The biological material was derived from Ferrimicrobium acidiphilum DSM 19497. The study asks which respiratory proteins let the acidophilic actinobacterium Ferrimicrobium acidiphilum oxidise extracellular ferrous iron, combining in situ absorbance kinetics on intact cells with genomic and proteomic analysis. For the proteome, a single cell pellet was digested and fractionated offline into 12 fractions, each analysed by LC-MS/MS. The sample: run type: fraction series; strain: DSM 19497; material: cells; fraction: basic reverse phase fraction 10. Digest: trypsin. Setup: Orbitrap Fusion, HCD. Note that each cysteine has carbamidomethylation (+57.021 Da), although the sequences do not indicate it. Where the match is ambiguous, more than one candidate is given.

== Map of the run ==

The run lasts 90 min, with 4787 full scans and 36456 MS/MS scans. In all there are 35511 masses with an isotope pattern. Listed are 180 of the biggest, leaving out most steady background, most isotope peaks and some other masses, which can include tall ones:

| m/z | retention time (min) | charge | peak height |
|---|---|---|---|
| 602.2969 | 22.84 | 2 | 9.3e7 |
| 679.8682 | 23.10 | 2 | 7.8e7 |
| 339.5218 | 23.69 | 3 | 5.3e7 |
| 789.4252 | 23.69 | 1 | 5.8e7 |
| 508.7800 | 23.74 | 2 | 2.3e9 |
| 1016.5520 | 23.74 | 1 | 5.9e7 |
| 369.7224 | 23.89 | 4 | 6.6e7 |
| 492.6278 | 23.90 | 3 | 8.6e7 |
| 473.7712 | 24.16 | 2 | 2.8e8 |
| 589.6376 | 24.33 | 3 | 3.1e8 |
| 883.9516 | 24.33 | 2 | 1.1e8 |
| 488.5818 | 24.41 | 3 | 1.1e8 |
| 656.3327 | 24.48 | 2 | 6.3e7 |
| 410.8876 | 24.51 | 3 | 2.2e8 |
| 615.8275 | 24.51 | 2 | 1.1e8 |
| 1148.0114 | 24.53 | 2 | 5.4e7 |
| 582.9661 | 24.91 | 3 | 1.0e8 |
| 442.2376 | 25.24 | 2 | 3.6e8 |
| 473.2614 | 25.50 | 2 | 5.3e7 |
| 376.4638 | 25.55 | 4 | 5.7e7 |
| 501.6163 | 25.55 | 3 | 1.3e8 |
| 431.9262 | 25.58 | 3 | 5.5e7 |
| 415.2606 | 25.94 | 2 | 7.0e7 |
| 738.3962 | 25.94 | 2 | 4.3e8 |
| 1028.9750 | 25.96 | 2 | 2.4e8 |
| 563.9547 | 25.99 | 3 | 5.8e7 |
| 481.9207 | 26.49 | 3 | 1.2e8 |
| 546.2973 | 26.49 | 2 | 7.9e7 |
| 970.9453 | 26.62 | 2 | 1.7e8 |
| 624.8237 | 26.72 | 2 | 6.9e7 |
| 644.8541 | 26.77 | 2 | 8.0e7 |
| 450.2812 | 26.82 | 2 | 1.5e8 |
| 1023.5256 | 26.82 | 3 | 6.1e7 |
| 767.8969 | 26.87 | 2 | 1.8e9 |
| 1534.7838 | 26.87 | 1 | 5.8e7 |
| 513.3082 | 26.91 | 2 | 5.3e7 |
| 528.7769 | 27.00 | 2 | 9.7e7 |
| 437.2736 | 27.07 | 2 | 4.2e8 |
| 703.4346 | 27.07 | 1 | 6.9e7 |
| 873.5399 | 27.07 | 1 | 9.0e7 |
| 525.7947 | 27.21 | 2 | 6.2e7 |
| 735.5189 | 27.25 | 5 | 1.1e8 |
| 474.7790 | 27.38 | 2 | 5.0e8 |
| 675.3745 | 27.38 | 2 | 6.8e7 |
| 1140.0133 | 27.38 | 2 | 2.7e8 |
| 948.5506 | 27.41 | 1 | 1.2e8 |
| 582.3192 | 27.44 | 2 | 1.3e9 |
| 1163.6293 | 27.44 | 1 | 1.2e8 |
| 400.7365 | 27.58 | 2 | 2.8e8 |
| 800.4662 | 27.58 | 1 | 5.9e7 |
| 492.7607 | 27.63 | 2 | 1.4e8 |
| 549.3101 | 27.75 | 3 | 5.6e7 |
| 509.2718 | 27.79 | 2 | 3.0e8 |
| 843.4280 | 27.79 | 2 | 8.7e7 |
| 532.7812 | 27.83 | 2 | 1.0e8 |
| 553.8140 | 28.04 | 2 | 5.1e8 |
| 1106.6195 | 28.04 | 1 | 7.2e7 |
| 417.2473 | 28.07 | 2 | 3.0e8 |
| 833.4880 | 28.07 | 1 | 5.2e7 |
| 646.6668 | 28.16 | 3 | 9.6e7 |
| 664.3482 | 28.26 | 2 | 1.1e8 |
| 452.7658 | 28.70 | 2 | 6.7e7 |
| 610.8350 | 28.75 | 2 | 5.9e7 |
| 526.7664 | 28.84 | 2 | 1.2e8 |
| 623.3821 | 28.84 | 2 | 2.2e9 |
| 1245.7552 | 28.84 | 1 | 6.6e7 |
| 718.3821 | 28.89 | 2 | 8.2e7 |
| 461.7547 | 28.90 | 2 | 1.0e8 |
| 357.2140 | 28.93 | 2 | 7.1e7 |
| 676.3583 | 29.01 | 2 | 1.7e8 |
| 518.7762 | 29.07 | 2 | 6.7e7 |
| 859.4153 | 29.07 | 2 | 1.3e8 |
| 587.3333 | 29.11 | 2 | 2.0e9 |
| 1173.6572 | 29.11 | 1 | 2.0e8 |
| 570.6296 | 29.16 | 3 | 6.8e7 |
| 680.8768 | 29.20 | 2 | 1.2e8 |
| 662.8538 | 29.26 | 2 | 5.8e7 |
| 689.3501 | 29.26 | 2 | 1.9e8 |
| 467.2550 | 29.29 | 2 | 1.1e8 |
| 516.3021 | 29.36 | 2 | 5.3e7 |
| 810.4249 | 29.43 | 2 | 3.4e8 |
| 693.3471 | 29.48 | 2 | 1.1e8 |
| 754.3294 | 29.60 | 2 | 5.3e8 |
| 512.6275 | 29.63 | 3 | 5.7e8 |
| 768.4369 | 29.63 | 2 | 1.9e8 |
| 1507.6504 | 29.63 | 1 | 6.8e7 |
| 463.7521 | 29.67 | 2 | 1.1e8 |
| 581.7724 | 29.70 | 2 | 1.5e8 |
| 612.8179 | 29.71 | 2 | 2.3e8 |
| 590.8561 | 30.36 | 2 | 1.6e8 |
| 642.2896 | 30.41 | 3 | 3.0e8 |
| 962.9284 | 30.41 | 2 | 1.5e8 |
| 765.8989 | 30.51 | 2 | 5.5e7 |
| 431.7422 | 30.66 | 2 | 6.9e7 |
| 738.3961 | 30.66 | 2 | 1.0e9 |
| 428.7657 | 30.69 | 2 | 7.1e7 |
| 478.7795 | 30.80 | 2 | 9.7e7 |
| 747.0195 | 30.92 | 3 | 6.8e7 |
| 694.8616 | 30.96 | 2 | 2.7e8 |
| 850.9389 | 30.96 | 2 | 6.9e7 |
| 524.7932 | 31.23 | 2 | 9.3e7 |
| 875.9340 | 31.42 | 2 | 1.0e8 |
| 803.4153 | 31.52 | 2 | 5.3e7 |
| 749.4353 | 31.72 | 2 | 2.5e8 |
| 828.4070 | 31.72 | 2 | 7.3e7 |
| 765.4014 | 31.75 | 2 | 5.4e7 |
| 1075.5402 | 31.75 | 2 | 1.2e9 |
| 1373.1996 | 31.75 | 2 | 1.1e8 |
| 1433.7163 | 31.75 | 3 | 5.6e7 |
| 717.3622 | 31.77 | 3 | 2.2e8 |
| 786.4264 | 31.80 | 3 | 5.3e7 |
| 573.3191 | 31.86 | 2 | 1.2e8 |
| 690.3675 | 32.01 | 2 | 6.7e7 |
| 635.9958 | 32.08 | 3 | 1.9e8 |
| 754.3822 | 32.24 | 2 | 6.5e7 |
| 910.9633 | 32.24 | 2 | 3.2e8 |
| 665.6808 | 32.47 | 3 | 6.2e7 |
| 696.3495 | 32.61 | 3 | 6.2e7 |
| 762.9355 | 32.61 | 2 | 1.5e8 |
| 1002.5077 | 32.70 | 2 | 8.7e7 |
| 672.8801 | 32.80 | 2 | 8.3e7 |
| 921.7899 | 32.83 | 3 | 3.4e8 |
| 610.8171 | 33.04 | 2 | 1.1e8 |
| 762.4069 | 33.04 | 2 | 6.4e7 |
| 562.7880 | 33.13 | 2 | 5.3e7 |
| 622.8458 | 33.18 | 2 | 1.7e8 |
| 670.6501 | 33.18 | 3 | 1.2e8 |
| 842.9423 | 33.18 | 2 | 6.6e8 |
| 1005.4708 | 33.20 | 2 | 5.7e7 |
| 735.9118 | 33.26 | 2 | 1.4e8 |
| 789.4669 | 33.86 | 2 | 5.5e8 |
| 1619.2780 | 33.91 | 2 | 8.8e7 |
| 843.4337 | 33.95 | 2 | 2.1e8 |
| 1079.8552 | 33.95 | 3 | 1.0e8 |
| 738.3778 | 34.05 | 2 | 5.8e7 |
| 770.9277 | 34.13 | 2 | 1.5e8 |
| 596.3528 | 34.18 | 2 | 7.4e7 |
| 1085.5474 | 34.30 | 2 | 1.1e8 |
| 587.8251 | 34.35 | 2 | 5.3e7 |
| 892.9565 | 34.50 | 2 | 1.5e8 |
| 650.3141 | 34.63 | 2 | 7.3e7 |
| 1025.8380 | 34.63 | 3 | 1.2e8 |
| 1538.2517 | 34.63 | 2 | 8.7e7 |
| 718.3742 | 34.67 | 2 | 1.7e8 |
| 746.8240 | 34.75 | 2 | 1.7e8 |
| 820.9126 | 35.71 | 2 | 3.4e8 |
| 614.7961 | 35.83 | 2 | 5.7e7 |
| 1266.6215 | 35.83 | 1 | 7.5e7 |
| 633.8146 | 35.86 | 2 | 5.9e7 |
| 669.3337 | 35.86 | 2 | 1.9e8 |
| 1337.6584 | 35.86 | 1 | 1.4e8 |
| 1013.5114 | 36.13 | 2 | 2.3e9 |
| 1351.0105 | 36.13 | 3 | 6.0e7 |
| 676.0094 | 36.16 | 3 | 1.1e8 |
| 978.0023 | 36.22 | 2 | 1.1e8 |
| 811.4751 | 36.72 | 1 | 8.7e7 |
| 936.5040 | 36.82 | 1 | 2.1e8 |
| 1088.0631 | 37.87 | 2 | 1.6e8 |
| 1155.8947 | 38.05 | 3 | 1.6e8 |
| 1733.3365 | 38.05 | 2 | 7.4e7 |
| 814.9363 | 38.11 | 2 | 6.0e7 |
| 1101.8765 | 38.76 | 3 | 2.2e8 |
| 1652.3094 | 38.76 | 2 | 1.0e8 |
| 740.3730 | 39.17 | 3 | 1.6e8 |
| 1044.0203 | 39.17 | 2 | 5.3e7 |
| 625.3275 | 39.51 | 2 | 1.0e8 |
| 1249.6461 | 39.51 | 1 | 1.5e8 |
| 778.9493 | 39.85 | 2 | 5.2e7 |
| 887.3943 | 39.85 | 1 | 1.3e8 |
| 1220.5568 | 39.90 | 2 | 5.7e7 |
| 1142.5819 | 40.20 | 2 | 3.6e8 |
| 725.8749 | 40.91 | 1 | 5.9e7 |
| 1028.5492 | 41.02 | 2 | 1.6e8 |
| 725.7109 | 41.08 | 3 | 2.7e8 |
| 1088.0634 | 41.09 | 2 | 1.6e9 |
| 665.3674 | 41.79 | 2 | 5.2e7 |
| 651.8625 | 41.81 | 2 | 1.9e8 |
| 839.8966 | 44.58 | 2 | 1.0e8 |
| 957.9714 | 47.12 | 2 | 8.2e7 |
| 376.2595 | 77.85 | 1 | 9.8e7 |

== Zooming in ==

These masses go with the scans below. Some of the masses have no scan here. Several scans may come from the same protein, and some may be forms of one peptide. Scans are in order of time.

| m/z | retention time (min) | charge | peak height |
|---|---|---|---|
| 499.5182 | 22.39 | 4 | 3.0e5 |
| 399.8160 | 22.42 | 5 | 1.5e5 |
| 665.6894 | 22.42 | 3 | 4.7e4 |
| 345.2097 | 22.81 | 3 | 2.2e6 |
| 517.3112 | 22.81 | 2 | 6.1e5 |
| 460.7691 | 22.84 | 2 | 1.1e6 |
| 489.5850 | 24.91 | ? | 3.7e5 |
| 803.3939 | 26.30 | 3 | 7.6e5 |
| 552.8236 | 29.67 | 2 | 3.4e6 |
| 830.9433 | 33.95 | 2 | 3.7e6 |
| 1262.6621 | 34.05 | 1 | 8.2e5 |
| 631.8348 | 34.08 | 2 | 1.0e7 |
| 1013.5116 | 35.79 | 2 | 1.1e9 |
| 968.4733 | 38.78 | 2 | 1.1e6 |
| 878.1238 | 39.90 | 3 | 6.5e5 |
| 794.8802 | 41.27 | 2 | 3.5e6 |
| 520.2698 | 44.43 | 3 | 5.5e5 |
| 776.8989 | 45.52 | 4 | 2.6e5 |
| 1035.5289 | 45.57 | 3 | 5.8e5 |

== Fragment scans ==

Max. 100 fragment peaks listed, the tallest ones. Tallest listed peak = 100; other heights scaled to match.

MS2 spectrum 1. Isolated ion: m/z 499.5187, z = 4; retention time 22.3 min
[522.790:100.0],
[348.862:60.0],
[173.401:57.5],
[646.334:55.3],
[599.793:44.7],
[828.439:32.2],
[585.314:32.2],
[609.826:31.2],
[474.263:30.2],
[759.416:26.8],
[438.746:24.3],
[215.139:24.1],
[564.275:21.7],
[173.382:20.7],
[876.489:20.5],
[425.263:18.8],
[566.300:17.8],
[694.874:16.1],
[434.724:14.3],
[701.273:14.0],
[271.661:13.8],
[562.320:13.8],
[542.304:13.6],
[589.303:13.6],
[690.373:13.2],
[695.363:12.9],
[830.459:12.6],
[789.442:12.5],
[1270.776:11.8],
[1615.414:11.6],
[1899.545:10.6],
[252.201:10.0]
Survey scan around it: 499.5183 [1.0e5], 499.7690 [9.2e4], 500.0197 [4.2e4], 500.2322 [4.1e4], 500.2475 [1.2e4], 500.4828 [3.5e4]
Ion assignments:
m/z 425.263: y3 +HLR
m/z 562.320: y4 +H
m/z 690.373: y5 +Q
m/z 789.442: y6 +V
m/z 876.489: y7 +S
m/z 438.746: y7²⁺
m/z 474.263: y8²⁺ +A
m/z 522.790: y9²⁺ +P
m/z 348.862: y9³⁺
m/z 566.300: y10²⁺ +S
m/z 609.826: y11²⁺ +S
m/z 694.874: y13²⁺ +GL
m/z 542.304: y15³⁺ +HV
m/z 589.303: b6-H2O
m/z 646.334: b7-H2O
m/z 759.416: b8-H2O
m/z 215.139: a2
Leading candidate: EIGAHVGLSSPASVQHHLR (almost certain)
Source protein: LexA repressor (lexA, A0A0D8FVT6)

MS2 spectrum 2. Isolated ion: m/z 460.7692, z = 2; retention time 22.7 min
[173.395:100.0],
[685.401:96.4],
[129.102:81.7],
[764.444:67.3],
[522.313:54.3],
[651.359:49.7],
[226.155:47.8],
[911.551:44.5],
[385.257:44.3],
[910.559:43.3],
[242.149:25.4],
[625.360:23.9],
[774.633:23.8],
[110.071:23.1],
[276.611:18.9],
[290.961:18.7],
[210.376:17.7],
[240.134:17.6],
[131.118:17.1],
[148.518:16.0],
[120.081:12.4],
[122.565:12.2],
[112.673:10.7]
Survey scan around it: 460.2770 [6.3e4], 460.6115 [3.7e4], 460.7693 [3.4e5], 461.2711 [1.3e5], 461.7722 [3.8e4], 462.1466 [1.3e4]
Ion assignments:
m/z 385.257: y3 +PLR
m/z 522.313: y4 +H
m/z 651.359: y5 +E
m/z 764.444: y6 +I
m/z 129.102: a2
m/z 110.071: H immonium
Leading candidate: GVIEHPLR (almost certain)
Source protein: Phosphoglucosamine mutase (glmM, A0A0D8FWV7)

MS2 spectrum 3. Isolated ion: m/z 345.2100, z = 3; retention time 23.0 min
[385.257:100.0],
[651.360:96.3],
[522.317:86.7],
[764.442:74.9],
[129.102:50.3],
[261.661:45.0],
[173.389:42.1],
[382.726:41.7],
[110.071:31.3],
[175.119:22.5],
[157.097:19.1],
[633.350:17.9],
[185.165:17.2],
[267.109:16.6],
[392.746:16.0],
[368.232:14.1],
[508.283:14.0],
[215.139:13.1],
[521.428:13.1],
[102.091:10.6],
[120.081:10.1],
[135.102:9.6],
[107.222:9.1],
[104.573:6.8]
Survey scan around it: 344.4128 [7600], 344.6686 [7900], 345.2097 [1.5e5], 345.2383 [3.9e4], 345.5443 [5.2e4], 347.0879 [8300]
Compared with scan 2, this peptide measures about 113.08 Da heavier. The two peak together, so the shorter may have broken off the longer in the ion source. Recurring here: scan 2's y3, y4, y5 and y6.
Ion assignments:
m/z 175.119: y1 +R
m/z 385.257: y3 +PL
m/z 522.317: y4 +H
m/z 261.661: y4²⁺
m/z 651.360: y5 +E
m/z 764.442: y6 +I
m/z 382.726: y6²⁺
m/z 368.232: y3-NH3
m/z 633.350: y5-H2O
m/z 129.102: int. GV-CO
m/z 157.097: int. GV
m/z 267.109: int. EH
m/z 110.071: H immonium
Leading candidate: LGVIEHPLR (almost certain)
Source protein: Phosphoglucosamine mutase (glmM, A0A0D8FWV7)

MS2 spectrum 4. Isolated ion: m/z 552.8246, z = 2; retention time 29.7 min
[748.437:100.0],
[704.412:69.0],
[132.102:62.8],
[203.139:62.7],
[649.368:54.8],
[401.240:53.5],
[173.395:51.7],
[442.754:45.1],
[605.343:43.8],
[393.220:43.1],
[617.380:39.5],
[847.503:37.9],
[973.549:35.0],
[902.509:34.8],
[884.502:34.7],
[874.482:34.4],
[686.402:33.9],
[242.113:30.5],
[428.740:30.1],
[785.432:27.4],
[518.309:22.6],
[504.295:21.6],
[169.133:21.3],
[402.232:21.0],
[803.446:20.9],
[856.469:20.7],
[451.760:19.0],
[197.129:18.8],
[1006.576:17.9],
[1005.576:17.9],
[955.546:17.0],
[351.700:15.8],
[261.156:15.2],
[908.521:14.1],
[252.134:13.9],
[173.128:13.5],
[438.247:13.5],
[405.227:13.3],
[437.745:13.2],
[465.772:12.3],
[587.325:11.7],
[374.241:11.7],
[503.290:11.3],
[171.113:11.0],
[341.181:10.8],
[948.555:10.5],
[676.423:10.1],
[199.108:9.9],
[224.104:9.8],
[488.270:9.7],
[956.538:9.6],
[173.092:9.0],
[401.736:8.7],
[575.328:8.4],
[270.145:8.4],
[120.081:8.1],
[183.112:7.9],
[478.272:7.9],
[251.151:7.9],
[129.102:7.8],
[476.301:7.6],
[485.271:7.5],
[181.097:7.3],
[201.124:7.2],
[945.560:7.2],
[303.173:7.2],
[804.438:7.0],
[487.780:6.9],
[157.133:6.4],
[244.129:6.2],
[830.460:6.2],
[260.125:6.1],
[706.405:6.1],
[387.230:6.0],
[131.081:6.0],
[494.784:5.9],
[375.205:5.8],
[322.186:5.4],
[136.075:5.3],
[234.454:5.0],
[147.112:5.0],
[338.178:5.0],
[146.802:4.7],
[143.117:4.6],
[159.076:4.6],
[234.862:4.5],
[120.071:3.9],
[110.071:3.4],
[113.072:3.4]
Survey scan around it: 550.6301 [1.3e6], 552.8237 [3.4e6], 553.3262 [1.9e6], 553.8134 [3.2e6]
Ion assignments:
m/z 132.102: y1 +L
m/z 203.139: y2 +A
m/z 401.240: y4 +PT
m/z 488.270: y5 +S
m/z 405.227: y8²⁺ +AHL
m/z 908.521: y9 +V
m/z 1005.576: y10 +P
m/z 503.290: y10²⁺
m/z 197.129: b2 +VP
m/z 504.295: b5 +VAH
m/z 617.380: b6 +L
m/z 704.412: b7 +S
m/z 902.509: b9 +PT
m/z 451.760: b9²⁺
m/z 973.549: b10 +A
m/z 686.402: b7-H2O
m/z 884.502: b9-H2O
m/z 442.754: b9-H2O²⁺
m/z 955.546: b10-H2O
m/z 478.272: b10-H2O²⁺
m/z 169.133: a2
m/z 476.301: a5
m/z 252.134: int. PTA-H2O
m/z 270.145: int. PTA
m/z 322.186: int. AHL
m/z 518.309: int. PVAHL
m/z 605.343: int. PVAHLS
m/z 110.071: H immonium
m/z 1006.576: y10 iso1
Leading candidate: VPVAHLSPTAL (almost certain)
Source protein: Bacterial membrane protein YfhO (FEAC_03120, A0A0D8FXK0)

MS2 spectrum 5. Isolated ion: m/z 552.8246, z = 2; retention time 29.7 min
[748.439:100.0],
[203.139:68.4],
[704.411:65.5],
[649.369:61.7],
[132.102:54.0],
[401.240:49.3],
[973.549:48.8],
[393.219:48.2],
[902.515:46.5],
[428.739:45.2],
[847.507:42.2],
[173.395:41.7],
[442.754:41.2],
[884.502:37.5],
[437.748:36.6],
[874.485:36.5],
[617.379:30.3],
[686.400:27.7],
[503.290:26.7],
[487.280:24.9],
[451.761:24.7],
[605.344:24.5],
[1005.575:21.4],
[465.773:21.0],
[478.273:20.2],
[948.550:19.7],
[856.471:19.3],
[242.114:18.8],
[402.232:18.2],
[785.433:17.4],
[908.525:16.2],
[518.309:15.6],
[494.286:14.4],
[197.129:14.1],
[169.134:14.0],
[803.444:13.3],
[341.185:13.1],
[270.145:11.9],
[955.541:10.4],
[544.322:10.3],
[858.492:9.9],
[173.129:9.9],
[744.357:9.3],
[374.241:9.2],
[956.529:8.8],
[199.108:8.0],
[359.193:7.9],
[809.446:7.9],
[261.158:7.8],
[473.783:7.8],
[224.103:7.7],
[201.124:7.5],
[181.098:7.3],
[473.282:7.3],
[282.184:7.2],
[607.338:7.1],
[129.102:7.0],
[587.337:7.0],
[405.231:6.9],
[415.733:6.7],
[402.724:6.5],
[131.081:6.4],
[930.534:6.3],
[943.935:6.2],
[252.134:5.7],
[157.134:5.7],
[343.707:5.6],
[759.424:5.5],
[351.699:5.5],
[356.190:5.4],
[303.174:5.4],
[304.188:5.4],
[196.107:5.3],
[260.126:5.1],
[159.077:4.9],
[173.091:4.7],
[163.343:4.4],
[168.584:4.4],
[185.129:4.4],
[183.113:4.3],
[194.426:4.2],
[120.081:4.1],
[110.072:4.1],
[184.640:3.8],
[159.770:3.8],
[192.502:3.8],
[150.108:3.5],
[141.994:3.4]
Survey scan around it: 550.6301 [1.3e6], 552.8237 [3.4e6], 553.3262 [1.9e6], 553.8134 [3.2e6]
The same precursor as scan 4 and at about the same time. Recurring here: that scan's b10, y1, y2, y4, y8²⁺, y9, y10 and y10²⁺.
Ion assignments:
m/z 132.102: y1 +L
m/z 203.139: y2 +A
m/z 304.188: y3 +T
m/z 401.240: y4 +P
m/z 809.446: y8
m/z 405.231: y8²⁺
m/z 908.525: y9 +V
m/z 1005.575: y10 +P
m/z 503.290: y10²⁺
m/z 197.129: b2 +VP
m/z 617.379: b6
m/z 704.411: b7 +S
m/z 902.515: b9 +PT
m/z 451.761: b9²⁺
m/z 973.549: b10 +A
m/z 487.280: b10²⁺
m/z 185.129: y2-H2O
m/z 494.286: y10-H2O²⁺
m/z 686.400: b7-H2O
m/z 343.707: b7-H2O²⁺
m/z 884.502: b9-H2O
m/z 442.754: b9-H2O²⁺
m/z 955.541: b10-H2O
m/z 478.273: b10-H2O²⁺
m/z 169.134: a2
m/z 173.091: int. TA
m/z 173.129: int. LS-CO
m/z 181.098: int. PT-H2O
m/z 183.113: int. LS-H2O
m/z 199.108: int. PT
m/z 201.124: int. LS
m/z 252.134: int. PTA-H2O
m/z 270.145: int. PTA
m/z 518.309: int. PVAHL
m/z 605.344: int. PVAHLS
m/z 110.072: H immonium
Leading candidate: VPVAHLSPTAL (almost certain)
Source protein: Bacterial membrane protein YfhO (FEAC_03120, A0A0D8FXK0)

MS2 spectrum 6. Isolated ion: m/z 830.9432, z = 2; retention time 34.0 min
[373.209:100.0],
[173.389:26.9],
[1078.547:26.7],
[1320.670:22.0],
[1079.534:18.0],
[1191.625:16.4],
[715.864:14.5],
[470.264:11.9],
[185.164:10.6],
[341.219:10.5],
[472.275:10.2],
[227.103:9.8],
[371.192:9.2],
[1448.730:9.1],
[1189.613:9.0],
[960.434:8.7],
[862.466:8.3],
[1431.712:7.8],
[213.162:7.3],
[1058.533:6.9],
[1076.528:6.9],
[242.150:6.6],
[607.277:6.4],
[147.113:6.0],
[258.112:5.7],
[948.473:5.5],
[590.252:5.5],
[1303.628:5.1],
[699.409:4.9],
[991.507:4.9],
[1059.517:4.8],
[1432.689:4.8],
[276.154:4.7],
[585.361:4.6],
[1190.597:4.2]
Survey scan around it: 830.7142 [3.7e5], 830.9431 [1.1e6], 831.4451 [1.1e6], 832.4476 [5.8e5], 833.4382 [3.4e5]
Ion assignments:
m/z 147.113: y1 +K
m/z 276.154: y2 +E
m/z 373.209: y3 +P
m/z 472.275: y4 +V
m/z 585.361: y5 +L
m/z 699.409: y6 +N
m/z 862.466: y7 +Y
m/z 991.507: y8 +E
m/z 1078.547: y9 +S
m/z 1191.625: y10 +L
m/z 1320.670: y11 +Q[Deamidated]
m/z 1448.730: y12 +Q
m/z 213.162: b2 +VL
m/z 341.219: b3 +Q
m/z 470.264: b4 +Q[Deamidated]
m/z 1076.528: b9
m/z 1189.613: b10 +L
m/z 1303.628: y11-NH3
m/z 1431.712: y12-NH3
m/z 715.864: y12-H2O²⁺
m/z 185.164: a2
m/z 227.103: int. PE
m/z 242.150: int. LQ
m/z 371.192: int. LQQ[Deamidated]
Leading candidate: VLQQ[Deamidated]LSEYNLVPEK (almost certain)
Source protein: Translation initiation factor IF-2 (infB, A0A0D8FYI4)

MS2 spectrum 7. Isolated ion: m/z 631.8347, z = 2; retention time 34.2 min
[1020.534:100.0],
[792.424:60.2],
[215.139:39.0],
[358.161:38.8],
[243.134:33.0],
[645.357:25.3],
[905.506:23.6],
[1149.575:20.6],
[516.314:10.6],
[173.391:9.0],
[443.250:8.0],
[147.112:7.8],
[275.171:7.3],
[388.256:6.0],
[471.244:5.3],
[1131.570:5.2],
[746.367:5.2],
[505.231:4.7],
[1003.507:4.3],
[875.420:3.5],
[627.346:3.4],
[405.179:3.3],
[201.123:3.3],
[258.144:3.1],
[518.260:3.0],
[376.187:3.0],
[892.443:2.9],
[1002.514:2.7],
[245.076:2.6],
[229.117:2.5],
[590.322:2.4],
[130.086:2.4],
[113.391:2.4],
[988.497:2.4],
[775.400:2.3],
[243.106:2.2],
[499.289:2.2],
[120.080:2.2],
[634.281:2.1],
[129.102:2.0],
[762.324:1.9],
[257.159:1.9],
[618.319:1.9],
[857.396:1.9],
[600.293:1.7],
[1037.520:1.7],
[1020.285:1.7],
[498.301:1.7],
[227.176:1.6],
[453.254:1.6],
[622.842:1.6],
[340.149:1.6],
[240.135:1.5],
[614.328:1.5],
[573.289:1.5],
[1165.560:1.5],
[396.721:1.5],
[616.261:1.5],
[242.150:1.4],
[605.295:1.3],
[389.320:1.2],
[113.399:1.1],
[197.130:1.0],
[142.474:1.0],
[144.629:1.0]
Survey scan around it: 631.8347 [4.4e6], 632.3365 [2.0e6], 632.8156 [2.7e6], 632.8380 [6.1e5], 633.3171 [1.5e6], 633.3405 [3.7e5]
Ion assignments:
m/z 147.112: y1 +K
m/z 275.171: y2 +Q
m/z 388.256: y3 +I
m/z 516.314: y4 +Q
m/z 645.357: y5 +E
m/z 792.424: y6 +F
m/z 396.721: y6²⁺
m/z 905.506: y7 +L
m/z 453.254: y7²⁺
m/z 1020.534: y8 +D
m/z 1149.575: y9 +E
m/z 243.134: b2 +LE
m/z 358.161: b3 +D
m/z 471.244: b4 +L
m/z 618.319: b5 +F
m/z 875.420: b7 +EQ
m/z 988.497: b8 +I
m/z 129.102: y1-H2O
m/z 130.086: y1-NH3
m/z 257.159: y2-H2O
m/z 258.144: y2-NH3
m/z 498.301: y4-H2O
m/z 499.289: y4-NH3
m/z 627.346: y5-H2O
m/z 775.400: y6-NH3
m/z 1002.514: y8-H2O
m/z 1003.507: y8-NH3
m/z 1131.570: y9-H2O
m/z 340.149: b3-H2O
m/z 857.396: b7-H2O
m/z 215.139: a2
m/z 443.250: a4
m/z 590.322: a5
m/z 201.123: int. DL-CO
m/z 229.117: int. DL
m/z 242.150: int. QI
m/z 245.076: int. ED
m/z 376.187: int. DLF
m/z 405.179: int. FEQ
m/z 505.231: int. EDLF
m/z 518.260: int. LFEQ
m/z 120.080: F immonium
Leading candidate: LEDLFEQIQK (almost certain)
Source protein: Translation initiation factor IF-2 (infB, A0A0D8FYI4)

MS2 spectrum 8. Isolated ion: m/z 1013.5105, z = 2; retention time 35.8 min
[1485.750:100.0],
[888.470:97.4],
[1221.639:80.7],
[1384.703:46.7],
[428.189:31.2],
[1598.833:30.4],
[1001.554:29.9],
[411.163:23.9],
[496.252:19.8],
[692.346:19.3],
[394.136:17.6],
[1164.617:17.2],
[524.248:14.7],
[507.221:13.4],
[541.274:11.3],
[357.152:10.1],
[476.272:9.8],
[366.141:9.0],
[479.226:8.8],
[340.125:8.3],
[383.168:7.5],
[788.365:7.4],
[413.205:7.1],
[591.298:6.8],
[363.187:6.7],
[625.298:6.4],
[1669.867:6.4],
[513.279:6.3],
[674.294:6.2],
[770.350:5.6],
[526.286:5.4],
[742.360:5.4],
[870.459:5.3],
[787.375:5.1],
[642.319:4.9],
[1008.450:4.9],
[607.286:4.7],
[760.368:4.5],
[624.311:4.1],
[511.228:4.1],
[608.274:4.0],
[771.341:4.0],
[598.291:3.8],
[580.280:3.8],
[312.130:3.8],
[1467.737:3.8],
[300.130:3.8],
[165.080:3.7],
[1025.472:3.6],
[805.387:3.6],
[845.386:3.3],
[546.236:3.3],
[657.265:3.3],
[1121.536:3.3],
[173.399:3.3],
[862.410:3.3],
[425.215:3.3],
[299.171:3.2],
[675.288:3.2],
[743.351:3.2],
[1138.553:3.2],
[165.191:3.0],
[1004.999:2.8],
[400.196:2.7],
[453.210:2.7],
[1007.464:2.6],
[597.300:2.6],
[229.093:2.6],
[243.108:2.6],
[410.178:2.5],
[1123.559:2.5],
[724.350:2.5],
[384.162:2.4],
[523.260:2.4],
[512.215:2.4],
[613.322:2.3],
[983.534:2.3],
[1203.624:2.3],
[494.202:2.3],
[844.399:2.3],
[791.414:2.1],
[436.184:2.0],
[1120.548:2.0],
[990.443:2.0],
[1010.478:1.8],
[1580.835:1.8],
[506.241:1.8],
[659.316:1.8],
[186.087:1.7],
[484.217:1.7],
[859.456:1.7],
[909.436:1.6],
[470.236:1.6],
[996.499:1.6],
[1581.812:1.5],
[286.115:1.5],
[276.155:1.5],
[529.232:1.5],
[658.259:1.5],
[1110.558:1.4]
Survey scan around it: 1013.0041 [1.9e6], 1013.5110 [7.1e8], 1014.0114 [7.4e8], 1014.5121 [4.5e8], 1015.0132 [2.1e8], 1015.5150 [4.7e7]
Ion assignments: no ion series assigned
Leading candidate: unidentified
Some peaks fit a peptide that may have been co-isolated: AGNNAITYGYLPVTDLSQK (2+), giving b3 243.108, b4 357.152, b5 428.189, b6 541.274, b7 642.319, b8 805.387, b9 862.410, b10 1025.472, b11 1138.553

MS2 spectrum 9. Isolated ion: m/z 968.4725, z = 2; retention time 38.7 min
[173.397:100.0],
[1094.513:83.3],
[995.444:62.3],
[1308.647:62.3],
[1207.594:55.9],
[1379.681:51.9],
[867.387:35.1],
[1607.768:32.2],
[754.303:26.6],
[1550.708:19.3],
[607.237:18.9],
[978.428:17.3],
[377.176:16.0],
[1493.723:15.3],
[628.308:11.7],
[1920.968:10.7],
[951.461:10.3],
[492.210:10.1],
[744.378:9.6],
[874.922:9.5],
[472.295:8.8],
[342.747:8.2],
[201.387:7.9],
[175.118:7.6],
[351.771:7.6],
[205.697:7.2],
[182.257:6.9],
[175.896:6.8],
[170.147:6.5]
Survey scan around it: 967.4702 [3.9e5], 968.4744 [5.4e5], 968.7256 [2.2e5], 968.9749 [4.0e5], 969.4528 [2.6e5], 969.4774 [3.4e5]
Ion assignments:
m/z 175.118: y1 +R
m/z 377.176: y3 +SD
m/z 492.210: y4 +D
m/z 607.237: y5 +D
m/z 754.303: y6 +F
m/z 867.387: y7 +L
m/z 995.444: y8 +Q
m/z 1094.513: y9 +V
m/z 1207.594: y10 +L
m/z 1308.647: y11 +T
m/z 1379.681: y12 +A
m/z 1493.723: y13 +N
m/z 1607.768: y15 +GG
m/z 628.308: b8
m/z 978.428: y8-NH3
Leading candidate: LGSAGGNATLVQLFDDSDR (almost certain)
Source protein: Methyl-accepting chemotaxis protein PctA (pctA, A0A0D8FRX0)

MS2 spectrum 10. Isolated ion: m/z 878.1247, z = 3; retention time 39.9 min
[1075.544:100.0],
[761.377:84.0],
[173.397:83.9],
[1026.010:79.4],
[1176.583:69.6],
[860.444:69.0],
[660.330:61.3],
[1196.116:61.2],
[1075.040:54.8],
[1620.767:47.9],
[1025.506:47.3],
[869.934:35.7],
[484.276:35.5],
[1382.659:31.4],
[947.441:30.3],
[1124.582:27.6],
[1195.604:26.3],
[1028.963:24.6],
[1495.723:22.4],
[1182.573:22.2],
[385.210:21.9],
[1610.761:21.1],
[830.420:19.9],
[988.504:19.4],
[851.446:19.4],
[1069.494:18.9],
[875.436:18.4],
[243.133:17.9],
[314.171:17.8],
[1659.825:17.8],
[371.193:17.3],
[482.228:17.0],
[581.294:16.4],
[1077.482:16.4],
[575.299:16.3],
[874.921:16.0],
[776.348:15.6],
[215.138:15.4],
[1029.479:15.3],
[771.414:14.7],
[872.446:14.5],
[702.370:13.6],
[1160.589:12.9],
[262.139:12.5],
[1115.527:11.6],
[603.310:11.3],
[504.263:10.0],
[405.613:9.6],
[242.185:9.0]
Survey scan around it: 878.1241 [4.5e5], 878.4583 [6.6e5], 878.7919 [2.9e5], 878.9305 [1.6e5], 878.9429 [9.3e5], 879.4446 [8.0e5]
Ion assignments:
m/z 603.310: y5
m/z 660.330: y6 +G
m/z 761.377: y7 +T
m/z 860.444: y8 +V
m/z 1620.767: y14
m/z 874.921: y15²⁺ +K
m/z 1025.506: y18²⁺ +GML
m/z 1075.040: y19²⁺ +V
m/z 1124.582: y20²⁺ +V
m/z 1195.604: y22²⁺ +AA
m/z 243.133: b2 +IE
m/z 314.171: b3 +A
m/z 385.210: b4 +A
m/z 484.276: b5 +V
m/z 771.414: b8 +VGM
m/z 1659.825: b15
m/z 830.420: b15²⁺
m/z 988.504: y17-NH3²⁺
m/z 215.138: a2
m/z 872.446: prec-NH3³⁺
m/z 242.185: int. LK
m/z 371.193: int. EAAV
m/z 1026.010: y18²⁺ iso1
m/z 1075.544: y19²⁺ iso1
m/z 1196.116: y22²⁺ iso1
Leading candidate: IEAAVVGMLKPEYEEIVTGEAEVR (almost certain)
Source protein: Translation initiation factor IF-2 (infB, A0A0D8FYI4)

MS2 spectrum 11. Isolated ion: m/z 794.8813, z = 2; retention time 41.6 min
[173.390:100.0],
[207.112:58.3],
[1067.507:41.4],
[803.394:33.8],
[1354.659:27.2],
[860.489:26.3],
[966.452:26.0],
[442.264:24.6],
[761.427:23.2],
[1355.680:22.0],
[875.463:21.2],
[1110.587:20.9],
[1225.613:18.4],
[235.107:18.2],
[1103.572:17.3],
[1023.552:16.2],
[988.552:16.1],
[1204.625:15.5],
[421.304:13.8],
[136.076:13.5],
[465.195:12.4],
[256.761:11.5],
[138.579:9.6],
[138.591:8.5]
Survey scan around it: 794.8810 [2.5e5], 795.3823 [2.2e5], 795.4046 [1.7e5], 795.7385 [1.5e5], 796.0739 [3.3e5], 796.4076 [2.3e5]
Ion assignments:
m/z 761.427: y6
m/z 860.489: y7 +V
m/z 1023.552: y8 +Y
m/z 1110.587: y9 +S
m/z 1225.613: y10 +D
m/z 1354.659: y11 +E
m/z 235.107: b2 +SF
m/z 207.112: a2
m/z 136.076: Y immonium
Leading candidate: SFEDSYVDWVLTK (almost certain)
Source protein: Phosphoglucosamine mutase (glmM, A0A0D8FWV7)
Apparently also in the isolation window: LRETIDFIDTITYGDIDEVR (3+), giving y7 803.394, b7 875.463, y8 966.452, b8 988.552, y9 1067.507, b9 1103.572, b10 1204.625

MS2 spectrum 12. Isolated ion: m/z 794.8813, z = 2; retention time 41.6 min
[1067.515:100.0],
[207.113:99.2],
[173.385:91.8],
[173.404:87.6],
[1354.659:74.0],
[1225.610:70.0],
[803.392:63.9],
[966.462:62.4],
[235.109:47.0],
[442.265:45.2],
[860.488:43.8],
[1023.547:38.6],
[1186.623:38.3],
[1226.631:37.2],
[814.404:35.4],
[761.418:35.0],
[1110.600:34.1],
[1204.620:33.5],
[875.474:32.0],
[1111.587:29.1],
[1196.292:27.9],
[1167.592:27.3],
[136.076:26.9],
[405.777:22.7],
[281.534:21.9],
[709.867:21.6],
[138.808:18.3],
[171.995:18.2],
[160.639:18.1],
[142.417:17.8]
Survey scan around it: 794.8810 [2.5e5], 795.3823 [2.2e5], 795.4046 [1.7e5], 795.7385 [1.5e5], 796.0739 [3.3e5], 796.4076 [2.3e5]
Same precursor as scan 11 and at about the same time. Recurring here: that scan's b2, y6, y7, y8, y9, y10 and y11.
Ion assignments:
m/z 761.418: y6
m/z 860.488: y7 +V
m/z 1023.547: y8 +Y
m/z 1110.600: y9 +S
m/z 1225.610: y10 +D
m/z 1354.659: y11 +E
m/z 235.109: b2 +SF
m/z 207.113: a2
m/z 136.076: Y immonium
Leading candidate: SFEDSYVDWVLTK (almost certain)
Source protein: Phosphoglucosamine mutase (glmM, A0A0D8FWV7)

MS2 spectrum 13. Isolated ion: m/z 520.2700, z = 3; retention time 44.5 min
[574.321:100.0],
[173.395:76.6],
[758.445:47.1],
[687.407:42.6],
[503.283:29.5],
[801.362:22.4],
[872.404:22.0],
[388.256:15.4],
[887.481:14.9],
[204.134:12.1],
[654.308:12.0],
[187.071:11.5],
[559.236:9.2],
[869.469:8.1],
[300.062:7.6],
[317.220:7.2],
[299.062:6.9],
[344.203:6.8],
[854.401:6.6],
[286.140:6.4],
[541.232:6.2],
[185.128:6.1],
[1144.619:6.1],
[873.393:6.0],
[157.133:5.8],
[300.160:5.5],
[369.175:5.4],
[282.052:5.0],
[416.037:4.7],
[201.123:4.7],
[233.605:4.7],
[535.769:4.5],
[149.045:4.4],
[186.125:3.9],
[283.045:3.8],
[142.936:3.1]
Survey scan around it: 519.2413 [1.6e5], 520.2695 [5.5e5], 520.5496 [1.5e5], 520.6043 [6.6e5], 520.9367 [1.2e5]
Ion assignments:
m/z 204.134: y2 +GK
m/z 317.220: y3 +L
m/z 388.256: y4 +A
m/z 503.283: y5 +D
m/z 574.321: y6 +A
m/z 687.407: y7 +L
m/z 344.203: y7²⁺
m/z 758.445: y8 +A
m/z 887.481: y9 +E
m/z 1144.619: y12 +GSL
m/z 187.071: b2 +AD
m/z 286.140: b3 +V
m/z 559.236: b6 +Q[Deamidated]GS
m/z 801.362: b8 +LE
m/z 872.404: b9 +A
m/z 186.125: y2-H2O
m/z 869.469: y9-H2O
m/z 541.232: b6-H2O
m/z 654.308: b7-H2O
m/z 854.401: b9-H2O
m/z 157.133: int. AL-CO
m/z 185.128: int. AL
m/z 201.123: int. SL
Leading candidate: ADVQ[Deamidated]GSLEALADALGK (almost certain)
Source protein: Translation initiation factor IF-2 (infB, A0A0D8FYI4)

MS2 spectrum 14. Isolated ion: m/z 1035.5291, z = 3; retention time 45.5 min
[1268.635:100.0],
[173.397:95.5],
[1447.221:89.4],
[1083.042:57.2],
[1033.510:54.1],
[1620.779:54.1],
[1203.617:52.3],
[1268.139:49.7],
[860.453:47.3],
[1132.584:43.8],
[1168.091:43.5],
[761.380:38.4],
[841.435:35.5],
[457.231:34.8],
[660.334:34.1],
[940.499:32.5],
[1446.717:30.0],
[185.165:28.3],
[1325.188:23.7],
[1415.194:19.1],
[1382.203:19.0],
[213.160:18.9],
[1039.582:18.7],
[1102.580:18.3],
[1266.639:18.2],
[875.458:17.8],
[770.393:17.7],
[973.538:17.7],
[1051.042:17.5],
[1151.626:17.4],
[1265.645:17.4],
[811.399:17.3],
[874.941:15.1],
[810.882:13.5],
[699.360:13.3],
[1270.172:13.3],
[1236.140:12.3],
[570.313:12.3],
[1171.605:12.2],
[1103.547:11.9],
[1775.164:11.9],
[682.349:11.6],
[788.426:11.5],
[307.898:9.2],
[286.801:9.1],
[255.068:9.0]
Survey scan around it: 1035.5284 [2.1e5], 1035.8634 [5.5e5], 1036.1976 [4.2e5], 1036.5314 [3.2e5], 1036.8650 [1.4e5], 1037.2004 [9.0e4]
Relative to scan 10, this peptide measures about 472.21 Da heavier. The peaks in common include scan 10's y6, y7, y8, y14 and y15²⁺.
Ion assignments:
m/z 660.334: y6
m/z 761.380: y7 +T
m/z 860.453: y8 +V
m/z 973.538: y9 +I
m/z 1102.580: y10 +E
m/z 1620.779: y14
m/z 810.882: y14²⁺
m/z 874.941: y15²⁺ +K
m/z 1033.510: y18²⁺ +GM[Oxidation]L
m/z 1083.042: y19²⁺ +V
m/z 1132.584: y20²⁺ +V
m/z 1168.091: y21²⁺ +A
m/z 1203.617: y22²⁺ +A
m/z 1268.139: y23²⁺ +E
m/z 1382.203: y25²⁺ +DI
m/z 1446.717: y26²⁺ +E
m/z 213.160: b2 +VI
m/z 457.231: b4 +ED
m/z 570.313: b5 +I
m/z 699.360: b6 +E
m/z 770.393: b7 +A
m/z 841.435: b8 +A
m/z 940.499: b9 +V
m/z 1039.582: b10 +V
m/z 1051.042: y19-CH4SO²⁺
m/z 1236.140: y23-CH4SO²⁺
m/z 185.165: a2
m/z 1268.635: y23²⁺ iso1
m/z 1447.221: y26²⁺ iso1
Leading candidate: VIEDIEAAVVGM[Oxidation]LKPEYEEIVTGEAEVR (almost certain)
Source protein: Translation initiation factor IF-2 (infB, A0A0D8FYI4)

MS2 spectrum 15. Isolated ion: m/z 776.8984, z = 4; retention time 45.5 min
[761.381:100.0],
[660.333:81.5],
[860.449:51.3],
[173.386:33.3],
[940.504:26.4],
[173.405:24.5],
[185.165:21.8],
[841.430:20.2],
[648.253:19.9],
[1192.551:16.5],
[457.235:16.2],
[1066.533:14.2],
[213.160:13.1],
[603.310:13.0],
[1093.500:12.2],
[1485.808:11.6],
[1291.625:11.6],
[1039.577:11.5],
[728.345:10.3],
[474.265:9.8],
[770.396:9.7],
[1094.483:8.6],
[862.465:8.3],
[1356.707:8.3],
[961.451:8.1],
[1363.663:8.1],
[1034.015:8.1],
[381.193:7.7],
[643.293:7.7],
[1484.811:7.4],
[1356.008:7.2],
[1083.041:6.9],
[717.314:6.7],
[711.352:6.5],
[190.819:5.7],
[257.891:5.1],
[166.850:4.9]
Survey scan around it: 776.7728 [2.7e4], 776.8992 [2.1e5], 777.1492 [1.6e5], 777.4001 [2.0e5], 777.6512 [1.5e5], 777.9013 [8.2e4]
Same neutral mass as scan 14, in a different charge state and at about the same time. Shared peaks include that scan's b7, b8, b9, b10, y6, y7, y8 and y19²⁺.
Ion assignments:
m/z 474.265: y4
m/z 603.310: y5 +E
m/z 660.333: y6 +G
m/z 761.381: y7 +T
m/z 381.193: y7²⁺
m/z 860.449: y8 +V
m/z 1083.041: y19²⁺
m/z 213.160: b2 +VI
m/z 457.235: b4 +ED
m/z 770.396: b7 +IEA
m/z 841.430: b8 +A
m/z 940.504: b9 +V
m/z 1039.577: b10 +V
m/z 1356.707: b13 +GM[Oxidation]L
m/z 1484.811: b14 +K
m/z 1066.533: b19²⁺
m/z 643.293: y6-NH3
m/z 185.165: a2
m/z 648.253: int. PEYEE
m/z 1485.808: b14 iso1
Leading candidate: VIEDIEAAVVGM[Oxidation]LKPEYEEIVTGEAEVR (almost certain)
Source protein: Translation initiation factor IF-2 (infB, A0A0D8FYI4)

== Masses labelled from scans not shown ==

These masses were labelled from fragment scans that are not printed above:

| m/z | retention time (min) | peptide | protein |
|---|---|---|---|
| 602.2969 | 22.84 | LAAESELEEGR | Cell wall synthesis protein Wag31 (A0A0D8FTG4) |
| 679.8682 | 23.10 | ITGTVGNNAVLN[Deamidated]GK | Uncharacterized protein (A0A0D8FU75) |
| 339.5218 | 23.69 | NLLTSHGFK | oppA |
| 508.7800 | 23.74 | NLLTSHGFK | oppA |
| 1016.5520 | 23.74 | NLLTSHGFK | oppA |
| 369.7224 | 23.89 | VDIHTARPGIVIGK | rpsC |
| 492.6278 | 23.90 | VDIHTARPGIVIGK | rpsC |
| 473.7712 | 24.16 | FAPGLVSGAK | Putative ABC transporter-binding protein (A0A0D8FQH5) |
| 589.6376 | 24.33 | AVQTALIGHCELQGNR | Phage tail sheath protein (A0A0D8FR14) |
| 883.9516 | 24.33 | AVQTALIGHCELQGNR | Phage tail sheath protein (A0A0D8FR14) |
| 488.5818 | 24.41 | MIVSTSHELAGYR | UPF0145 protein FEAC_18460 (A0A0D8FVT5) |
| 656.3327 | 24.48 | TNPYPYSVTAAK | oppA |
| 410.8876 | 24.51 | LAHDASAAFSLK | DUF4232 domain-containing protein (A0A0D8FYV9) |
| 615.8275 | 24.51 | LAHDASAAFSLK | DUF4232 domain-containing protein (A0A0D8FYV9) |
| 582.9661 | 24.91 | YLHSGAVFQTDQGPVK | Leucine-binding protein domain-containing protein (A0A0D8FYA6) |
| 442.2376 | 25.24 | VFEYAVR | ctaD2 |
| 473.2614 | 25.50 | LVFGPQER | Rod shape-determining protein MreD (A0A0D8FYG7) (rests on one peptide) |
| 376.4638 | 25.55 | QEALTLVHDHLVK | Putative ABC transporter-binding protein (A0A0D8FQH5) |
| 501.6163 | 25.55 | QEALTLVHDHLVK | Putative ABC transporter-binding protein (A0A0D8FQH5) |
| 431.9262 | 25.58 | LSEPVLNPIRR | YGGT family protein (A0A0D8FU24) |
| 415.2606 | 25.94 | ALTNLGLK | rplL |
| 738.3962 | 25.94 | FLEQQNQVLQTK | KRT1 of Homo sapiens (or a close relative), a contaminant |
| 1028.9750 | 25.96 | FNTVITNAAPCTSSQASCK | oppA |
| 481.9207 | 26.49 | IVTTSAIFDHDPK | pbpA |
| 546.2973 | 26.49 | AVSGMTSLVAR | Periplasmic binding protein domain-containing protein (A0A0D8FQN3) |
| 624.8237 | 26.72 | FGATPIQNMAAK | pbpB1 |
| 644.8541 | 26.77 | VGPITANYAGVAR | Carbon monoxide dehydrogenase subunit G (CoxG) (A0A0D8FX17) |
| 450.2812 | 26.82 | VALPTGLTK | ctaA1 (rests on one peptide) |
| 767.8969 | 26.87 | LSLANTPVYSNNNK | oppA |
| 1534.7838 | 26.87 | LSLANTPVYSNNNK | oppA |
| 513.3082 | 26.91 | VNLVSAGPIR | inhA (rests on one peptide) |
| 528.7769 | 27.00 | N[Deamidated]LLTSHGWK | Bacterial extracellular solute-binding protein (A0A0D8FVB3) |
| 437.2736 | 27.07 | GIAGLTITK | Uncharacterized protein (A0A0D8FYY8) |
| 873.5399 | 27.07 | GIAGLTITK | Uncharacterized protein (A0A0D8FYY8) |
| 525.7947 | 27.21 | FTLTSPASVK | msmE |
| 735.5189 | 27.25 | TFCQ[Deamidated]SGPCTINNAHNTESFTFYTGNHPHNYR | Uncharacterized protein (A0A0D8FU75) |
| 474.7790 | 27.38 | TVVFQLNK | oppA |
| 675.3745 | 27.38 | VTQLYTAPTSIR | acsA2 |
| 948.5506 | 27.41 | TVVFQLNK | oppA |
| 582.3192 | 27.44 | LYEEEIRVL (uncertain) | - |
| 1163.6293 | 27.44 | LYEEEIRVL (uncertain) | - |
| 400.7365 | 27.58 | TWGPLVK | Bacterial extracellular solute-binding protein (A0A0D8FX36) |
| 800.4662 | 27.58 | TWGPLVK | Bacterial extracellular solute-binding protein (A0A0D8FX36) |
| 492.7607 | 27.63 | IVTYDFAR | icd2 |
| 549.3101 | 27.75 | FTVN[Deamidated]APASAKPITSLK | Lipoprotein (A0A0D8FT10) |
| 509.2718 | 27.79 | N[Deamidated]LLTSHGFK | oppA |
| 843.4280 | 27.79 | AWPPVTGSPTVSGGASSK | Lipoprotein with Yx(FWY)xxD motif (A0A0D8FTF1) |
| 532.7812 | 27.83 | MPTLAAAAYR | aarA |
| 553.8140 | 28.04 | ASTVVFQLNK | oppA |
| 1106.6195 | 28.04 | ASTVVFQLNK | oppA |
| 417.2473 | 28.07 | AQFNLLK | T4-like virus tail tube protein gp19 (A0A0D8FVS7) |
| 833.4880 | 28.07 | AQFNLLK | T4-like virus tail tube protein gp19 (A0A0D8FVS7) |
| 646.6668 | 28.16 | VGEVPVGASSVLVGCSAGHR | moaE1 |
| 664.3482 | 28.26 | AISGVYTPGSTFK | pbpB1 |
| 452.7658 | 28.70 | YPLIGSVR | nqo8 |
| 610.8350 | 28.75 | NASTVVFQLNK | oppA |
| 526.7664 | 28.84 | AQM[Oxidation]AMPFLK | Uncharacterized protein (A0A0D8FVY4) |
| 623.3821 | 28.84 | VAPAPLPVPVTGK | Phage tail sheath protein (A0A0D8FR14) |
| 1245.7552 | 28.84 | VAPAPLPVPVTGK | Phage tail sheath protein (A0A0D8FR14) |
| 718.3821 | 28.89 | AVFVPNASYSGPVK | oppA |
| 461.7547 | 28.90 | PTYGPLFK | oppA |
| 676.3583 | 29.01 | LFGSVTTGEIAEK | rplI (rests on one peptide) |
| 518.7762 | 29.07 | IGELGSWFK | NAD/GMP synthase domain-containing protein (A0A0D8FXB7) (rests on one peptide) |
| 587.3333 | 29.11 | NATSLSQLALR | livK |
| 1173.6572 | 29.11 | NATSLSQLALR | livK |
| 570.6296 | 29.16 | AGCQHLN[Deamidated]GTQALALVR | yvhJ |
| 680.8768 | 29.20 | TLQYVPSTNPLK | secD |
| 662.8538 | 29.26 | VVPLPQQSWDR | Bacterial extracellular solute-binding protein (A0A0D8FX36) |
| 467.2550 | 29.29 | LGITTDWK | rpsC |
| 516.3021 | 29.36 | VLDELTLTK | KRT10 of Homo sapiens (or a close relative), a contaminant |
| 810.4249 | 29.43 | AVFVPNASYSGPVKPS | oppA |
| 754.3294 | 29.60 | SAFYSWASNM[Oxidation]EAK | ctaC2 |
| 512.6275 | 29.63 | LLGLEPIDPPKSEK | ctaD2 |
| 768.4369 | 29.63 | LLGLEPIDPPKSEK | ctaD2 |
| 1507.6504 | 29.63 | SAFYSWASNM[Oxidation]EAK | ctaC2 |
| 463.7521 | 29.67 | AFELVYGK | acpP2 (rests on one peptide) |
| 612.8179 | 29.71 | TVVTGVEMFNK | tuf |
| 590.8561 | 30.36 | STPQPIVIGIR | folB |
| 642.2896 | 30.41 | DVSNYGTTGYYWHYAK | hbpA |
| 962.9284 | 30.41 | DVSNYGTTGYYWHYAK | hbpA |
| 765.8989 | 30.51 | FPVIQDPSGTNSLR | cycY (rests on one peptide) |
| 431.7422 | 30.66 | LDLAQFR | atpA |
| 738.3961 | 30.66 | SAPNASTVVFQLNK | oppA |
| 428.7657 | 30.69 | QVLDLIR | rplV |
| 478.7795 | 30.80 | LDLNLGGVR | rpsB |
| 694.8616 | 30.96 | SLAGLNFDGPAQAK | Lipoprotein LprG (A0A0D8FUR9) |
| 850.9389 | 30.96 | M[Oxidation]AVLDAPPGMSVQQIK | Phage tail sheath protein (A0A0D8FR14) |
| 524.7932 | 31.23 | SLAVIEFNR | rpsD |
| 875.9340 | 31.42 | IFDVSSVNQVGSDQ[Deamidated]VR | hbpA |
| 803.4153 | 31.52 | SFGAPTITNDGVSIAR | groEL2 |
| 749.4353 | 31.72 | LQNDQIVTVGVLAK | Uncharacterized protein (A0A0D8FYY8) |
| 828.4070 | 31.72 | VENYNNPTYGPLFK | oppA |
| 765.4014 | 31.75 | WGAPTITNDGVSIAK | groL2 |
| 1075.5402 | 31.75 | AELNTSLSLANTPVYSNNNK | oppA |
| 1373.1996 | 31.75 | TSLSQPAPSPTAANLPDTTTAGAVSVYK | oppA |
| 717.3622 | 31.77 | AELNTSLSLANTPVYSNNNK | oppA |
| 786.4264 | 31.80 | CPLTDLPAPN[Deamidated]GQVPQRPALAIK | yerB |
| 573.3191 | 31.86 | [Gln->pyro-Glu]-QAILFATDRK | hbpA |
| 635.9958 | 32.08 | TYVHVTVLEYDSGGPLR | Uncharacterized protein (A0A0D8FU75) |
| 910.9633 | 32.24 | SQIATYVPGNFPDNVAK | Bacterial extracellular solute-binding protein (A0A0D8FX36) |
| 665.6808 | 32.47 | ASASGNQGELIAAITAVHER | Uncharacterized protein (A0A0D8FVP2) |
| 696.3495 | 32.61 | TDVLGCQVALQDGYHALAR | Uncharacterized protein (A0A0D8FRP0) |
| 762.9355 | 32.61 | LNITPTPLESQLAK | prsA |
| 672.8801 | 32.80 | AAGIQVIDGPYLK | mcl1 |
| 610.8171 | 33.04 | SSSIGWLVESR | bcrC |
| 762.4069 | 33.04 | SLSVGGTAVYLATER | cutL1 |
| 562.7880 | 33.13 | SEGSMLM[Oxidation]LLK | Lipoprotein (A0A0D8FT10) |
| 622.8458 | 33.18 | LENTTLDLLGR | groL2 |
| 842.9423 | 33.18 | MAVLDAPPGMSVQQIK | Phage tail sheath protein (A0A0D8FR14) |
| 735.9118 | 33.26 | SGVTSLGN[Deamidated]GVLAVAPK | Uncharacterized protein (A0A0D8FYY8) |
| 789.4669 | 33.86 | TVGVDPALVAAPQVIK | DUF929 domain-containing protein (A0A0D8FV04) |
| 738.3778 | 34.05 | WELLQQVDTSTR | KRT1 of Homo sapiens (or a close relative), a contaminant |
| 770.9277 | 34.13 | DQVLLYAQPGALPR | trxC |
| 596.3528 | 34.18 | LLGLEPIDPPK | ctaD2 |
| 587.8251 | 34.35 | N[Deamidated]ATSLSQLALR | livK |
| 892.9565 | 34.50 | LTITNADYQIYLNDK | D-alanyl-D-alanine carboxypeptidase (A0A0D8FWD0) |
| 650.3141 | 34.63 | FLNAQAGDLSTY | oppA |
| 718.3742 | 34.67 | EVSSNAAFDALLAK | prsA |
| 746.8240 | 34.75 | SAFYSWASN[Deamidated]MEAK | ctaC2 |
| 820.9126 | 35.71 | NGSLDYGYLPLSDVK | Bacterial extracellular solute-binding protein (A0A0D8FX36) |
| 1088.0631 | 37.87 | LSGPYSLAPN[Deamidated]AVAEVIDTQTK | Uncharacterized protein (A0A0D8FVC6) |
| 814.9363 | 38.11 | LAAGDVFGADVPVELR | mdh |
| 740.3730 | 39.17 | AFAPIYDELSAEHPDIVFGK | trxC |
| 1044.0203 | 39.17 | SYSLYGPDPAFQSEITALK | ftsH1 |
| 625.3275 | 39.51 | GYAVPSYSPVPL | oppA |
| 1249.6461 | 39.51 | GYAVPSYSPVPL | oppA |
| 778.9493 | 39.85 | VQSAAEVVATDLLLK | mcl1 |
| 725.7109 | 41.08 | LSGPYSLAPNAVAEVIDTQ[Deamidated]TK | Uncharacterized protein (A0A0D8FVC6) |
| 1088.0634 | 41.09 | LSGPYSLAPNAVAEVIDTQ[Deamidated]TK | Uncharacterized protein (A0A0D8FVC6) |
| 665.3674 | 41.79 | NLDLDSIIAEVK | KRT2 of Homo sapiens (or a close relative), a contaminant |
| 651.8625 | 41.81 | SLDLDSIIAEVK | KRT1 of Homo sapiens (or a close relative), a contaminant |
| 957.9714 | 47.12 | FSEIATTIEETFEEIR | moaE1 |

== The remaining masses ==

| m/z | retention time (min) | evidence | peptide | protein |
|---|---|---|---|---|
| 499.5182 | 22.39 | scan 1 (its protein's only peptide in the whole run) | EIGAHVGLSSPASVQHHLR | lexA (rests on one peptide) |
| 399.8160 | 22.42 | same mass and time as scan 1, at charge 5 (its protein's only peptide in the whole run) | EIGAHVGLSSPASVQHHLR | lexA (rests on one peptide) |
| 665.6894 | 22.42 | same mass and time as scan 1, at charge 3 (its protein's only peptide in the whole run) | EIGAHVGLSSPASVQHHLR | lexA (rests on one peptide) |
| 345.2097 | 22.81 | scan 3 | LGVIEHPLR | glmM |
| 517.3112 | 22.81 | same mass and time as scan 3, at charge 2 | LGVIEHPLR | glmM |
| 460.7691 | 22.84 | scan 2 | GVIEHPLR | glmM |
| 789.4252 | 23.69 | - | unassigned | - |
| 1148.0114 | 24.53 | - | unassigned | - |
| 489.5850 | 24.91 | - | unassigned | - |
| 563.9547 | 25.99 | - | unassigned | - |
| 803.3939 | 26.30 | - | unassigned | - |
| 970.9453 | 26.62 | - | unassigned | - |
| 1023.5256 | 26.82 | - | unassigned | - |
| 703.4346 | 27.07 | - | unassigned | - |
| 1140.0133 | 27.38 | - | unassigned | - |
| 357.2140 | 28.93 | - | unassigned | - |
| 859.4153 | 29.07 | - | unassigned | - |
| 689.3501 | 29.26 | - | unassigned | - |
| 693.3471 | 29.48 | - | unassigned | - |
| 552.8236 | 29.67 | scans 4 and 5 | VPVAHLSPTAL | Bacterial membrane protein YfhO (A0A0D8FXK0) |
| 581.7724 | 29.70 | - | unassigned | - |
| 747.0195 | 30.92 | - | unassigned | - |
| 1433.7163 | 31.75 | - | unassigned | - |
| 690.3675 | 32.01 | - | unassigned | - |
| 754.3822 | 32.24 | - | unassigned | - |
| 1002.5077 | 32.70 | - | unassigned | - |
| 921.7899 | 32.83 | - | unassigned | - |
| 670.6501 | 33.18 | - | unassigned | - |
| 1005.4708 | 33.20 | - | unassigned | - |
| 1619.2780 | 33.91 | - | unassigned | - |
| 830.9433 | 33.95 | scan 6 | VLQQ[Deamidated]LSEYNLVPEK | infB |
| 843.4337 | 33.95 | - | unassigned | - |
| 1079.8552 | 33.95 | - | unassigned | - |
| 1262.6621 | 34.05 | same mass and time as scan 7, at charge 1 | LEDLFEQIQK | infB |
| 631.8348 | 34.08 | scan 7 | LEDLFEQIQK | infB |
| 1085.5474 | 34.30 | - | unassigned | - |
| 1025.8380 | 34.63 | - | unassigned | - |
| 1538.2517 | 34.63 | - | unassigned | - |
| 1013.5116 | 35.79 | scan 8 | unassigned | - |
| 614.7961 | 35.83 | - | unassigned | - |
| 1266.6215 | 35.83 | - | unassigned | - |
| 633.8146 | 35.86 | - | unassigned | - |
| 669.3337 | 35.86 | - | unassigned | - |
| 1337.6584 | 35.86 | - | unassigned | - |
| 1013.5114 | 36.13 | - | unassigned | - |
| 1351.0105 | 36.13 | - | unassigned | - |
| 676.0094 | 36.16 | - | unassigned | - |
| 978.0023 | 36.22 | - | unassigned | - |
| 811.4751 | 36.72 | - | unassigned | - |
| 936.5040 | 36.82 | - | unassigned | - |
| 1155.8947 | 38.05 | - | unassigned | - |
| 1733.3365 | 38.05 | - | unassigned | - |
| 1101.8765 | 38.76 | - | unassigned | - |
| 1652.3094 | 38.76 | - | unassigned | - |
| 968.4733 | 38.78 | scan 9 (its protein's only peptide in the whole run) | LGSAGGNATLVQLFDDSDR | pctA (rests on one peptide) |
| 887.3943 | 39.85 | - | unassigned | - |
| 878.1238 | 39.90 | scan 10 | IEAAVVGMLKPEYEEIVTGEAEVR | infB |
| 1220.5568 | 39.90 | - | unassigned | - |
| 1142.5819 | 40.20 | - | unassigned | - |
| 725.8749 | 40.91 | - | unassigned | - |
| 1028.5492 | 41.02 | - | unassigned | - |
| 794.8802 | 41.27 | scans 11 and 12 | SFEDSYVDWVLTK | glmM |
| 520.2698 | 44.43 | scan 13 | ADVQ[Deamidated]GSLEALADALGK | infB |
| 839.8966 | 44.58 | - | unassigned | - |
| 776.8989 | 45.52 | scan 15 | VIEDIEAAVVGM[Oxidation]LKPEYEEIVTGEAEVR | infB |
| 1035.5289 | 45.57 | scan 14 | VIEDIEAAVVGM[Oxidation]LKPEYEEIVTGEAEVR | infB |
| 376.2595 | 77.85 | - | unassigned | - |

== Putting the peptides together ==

- Scans 2, 3, 11 and 12: 3 peptides of Phosphoglucosamine mutase (glmM, A0A0D8FWV7). These scans cover residues 146-167 of its 445 residues.
- Scans 6, 7, 10, 13, 14 and 15: 5 peptides of Translation initiation factor IF-2 (infB, A0A0D8FYI4). These scans cover residues 537-550, 705-714, 726-741 and 805-832 of its 919 residues.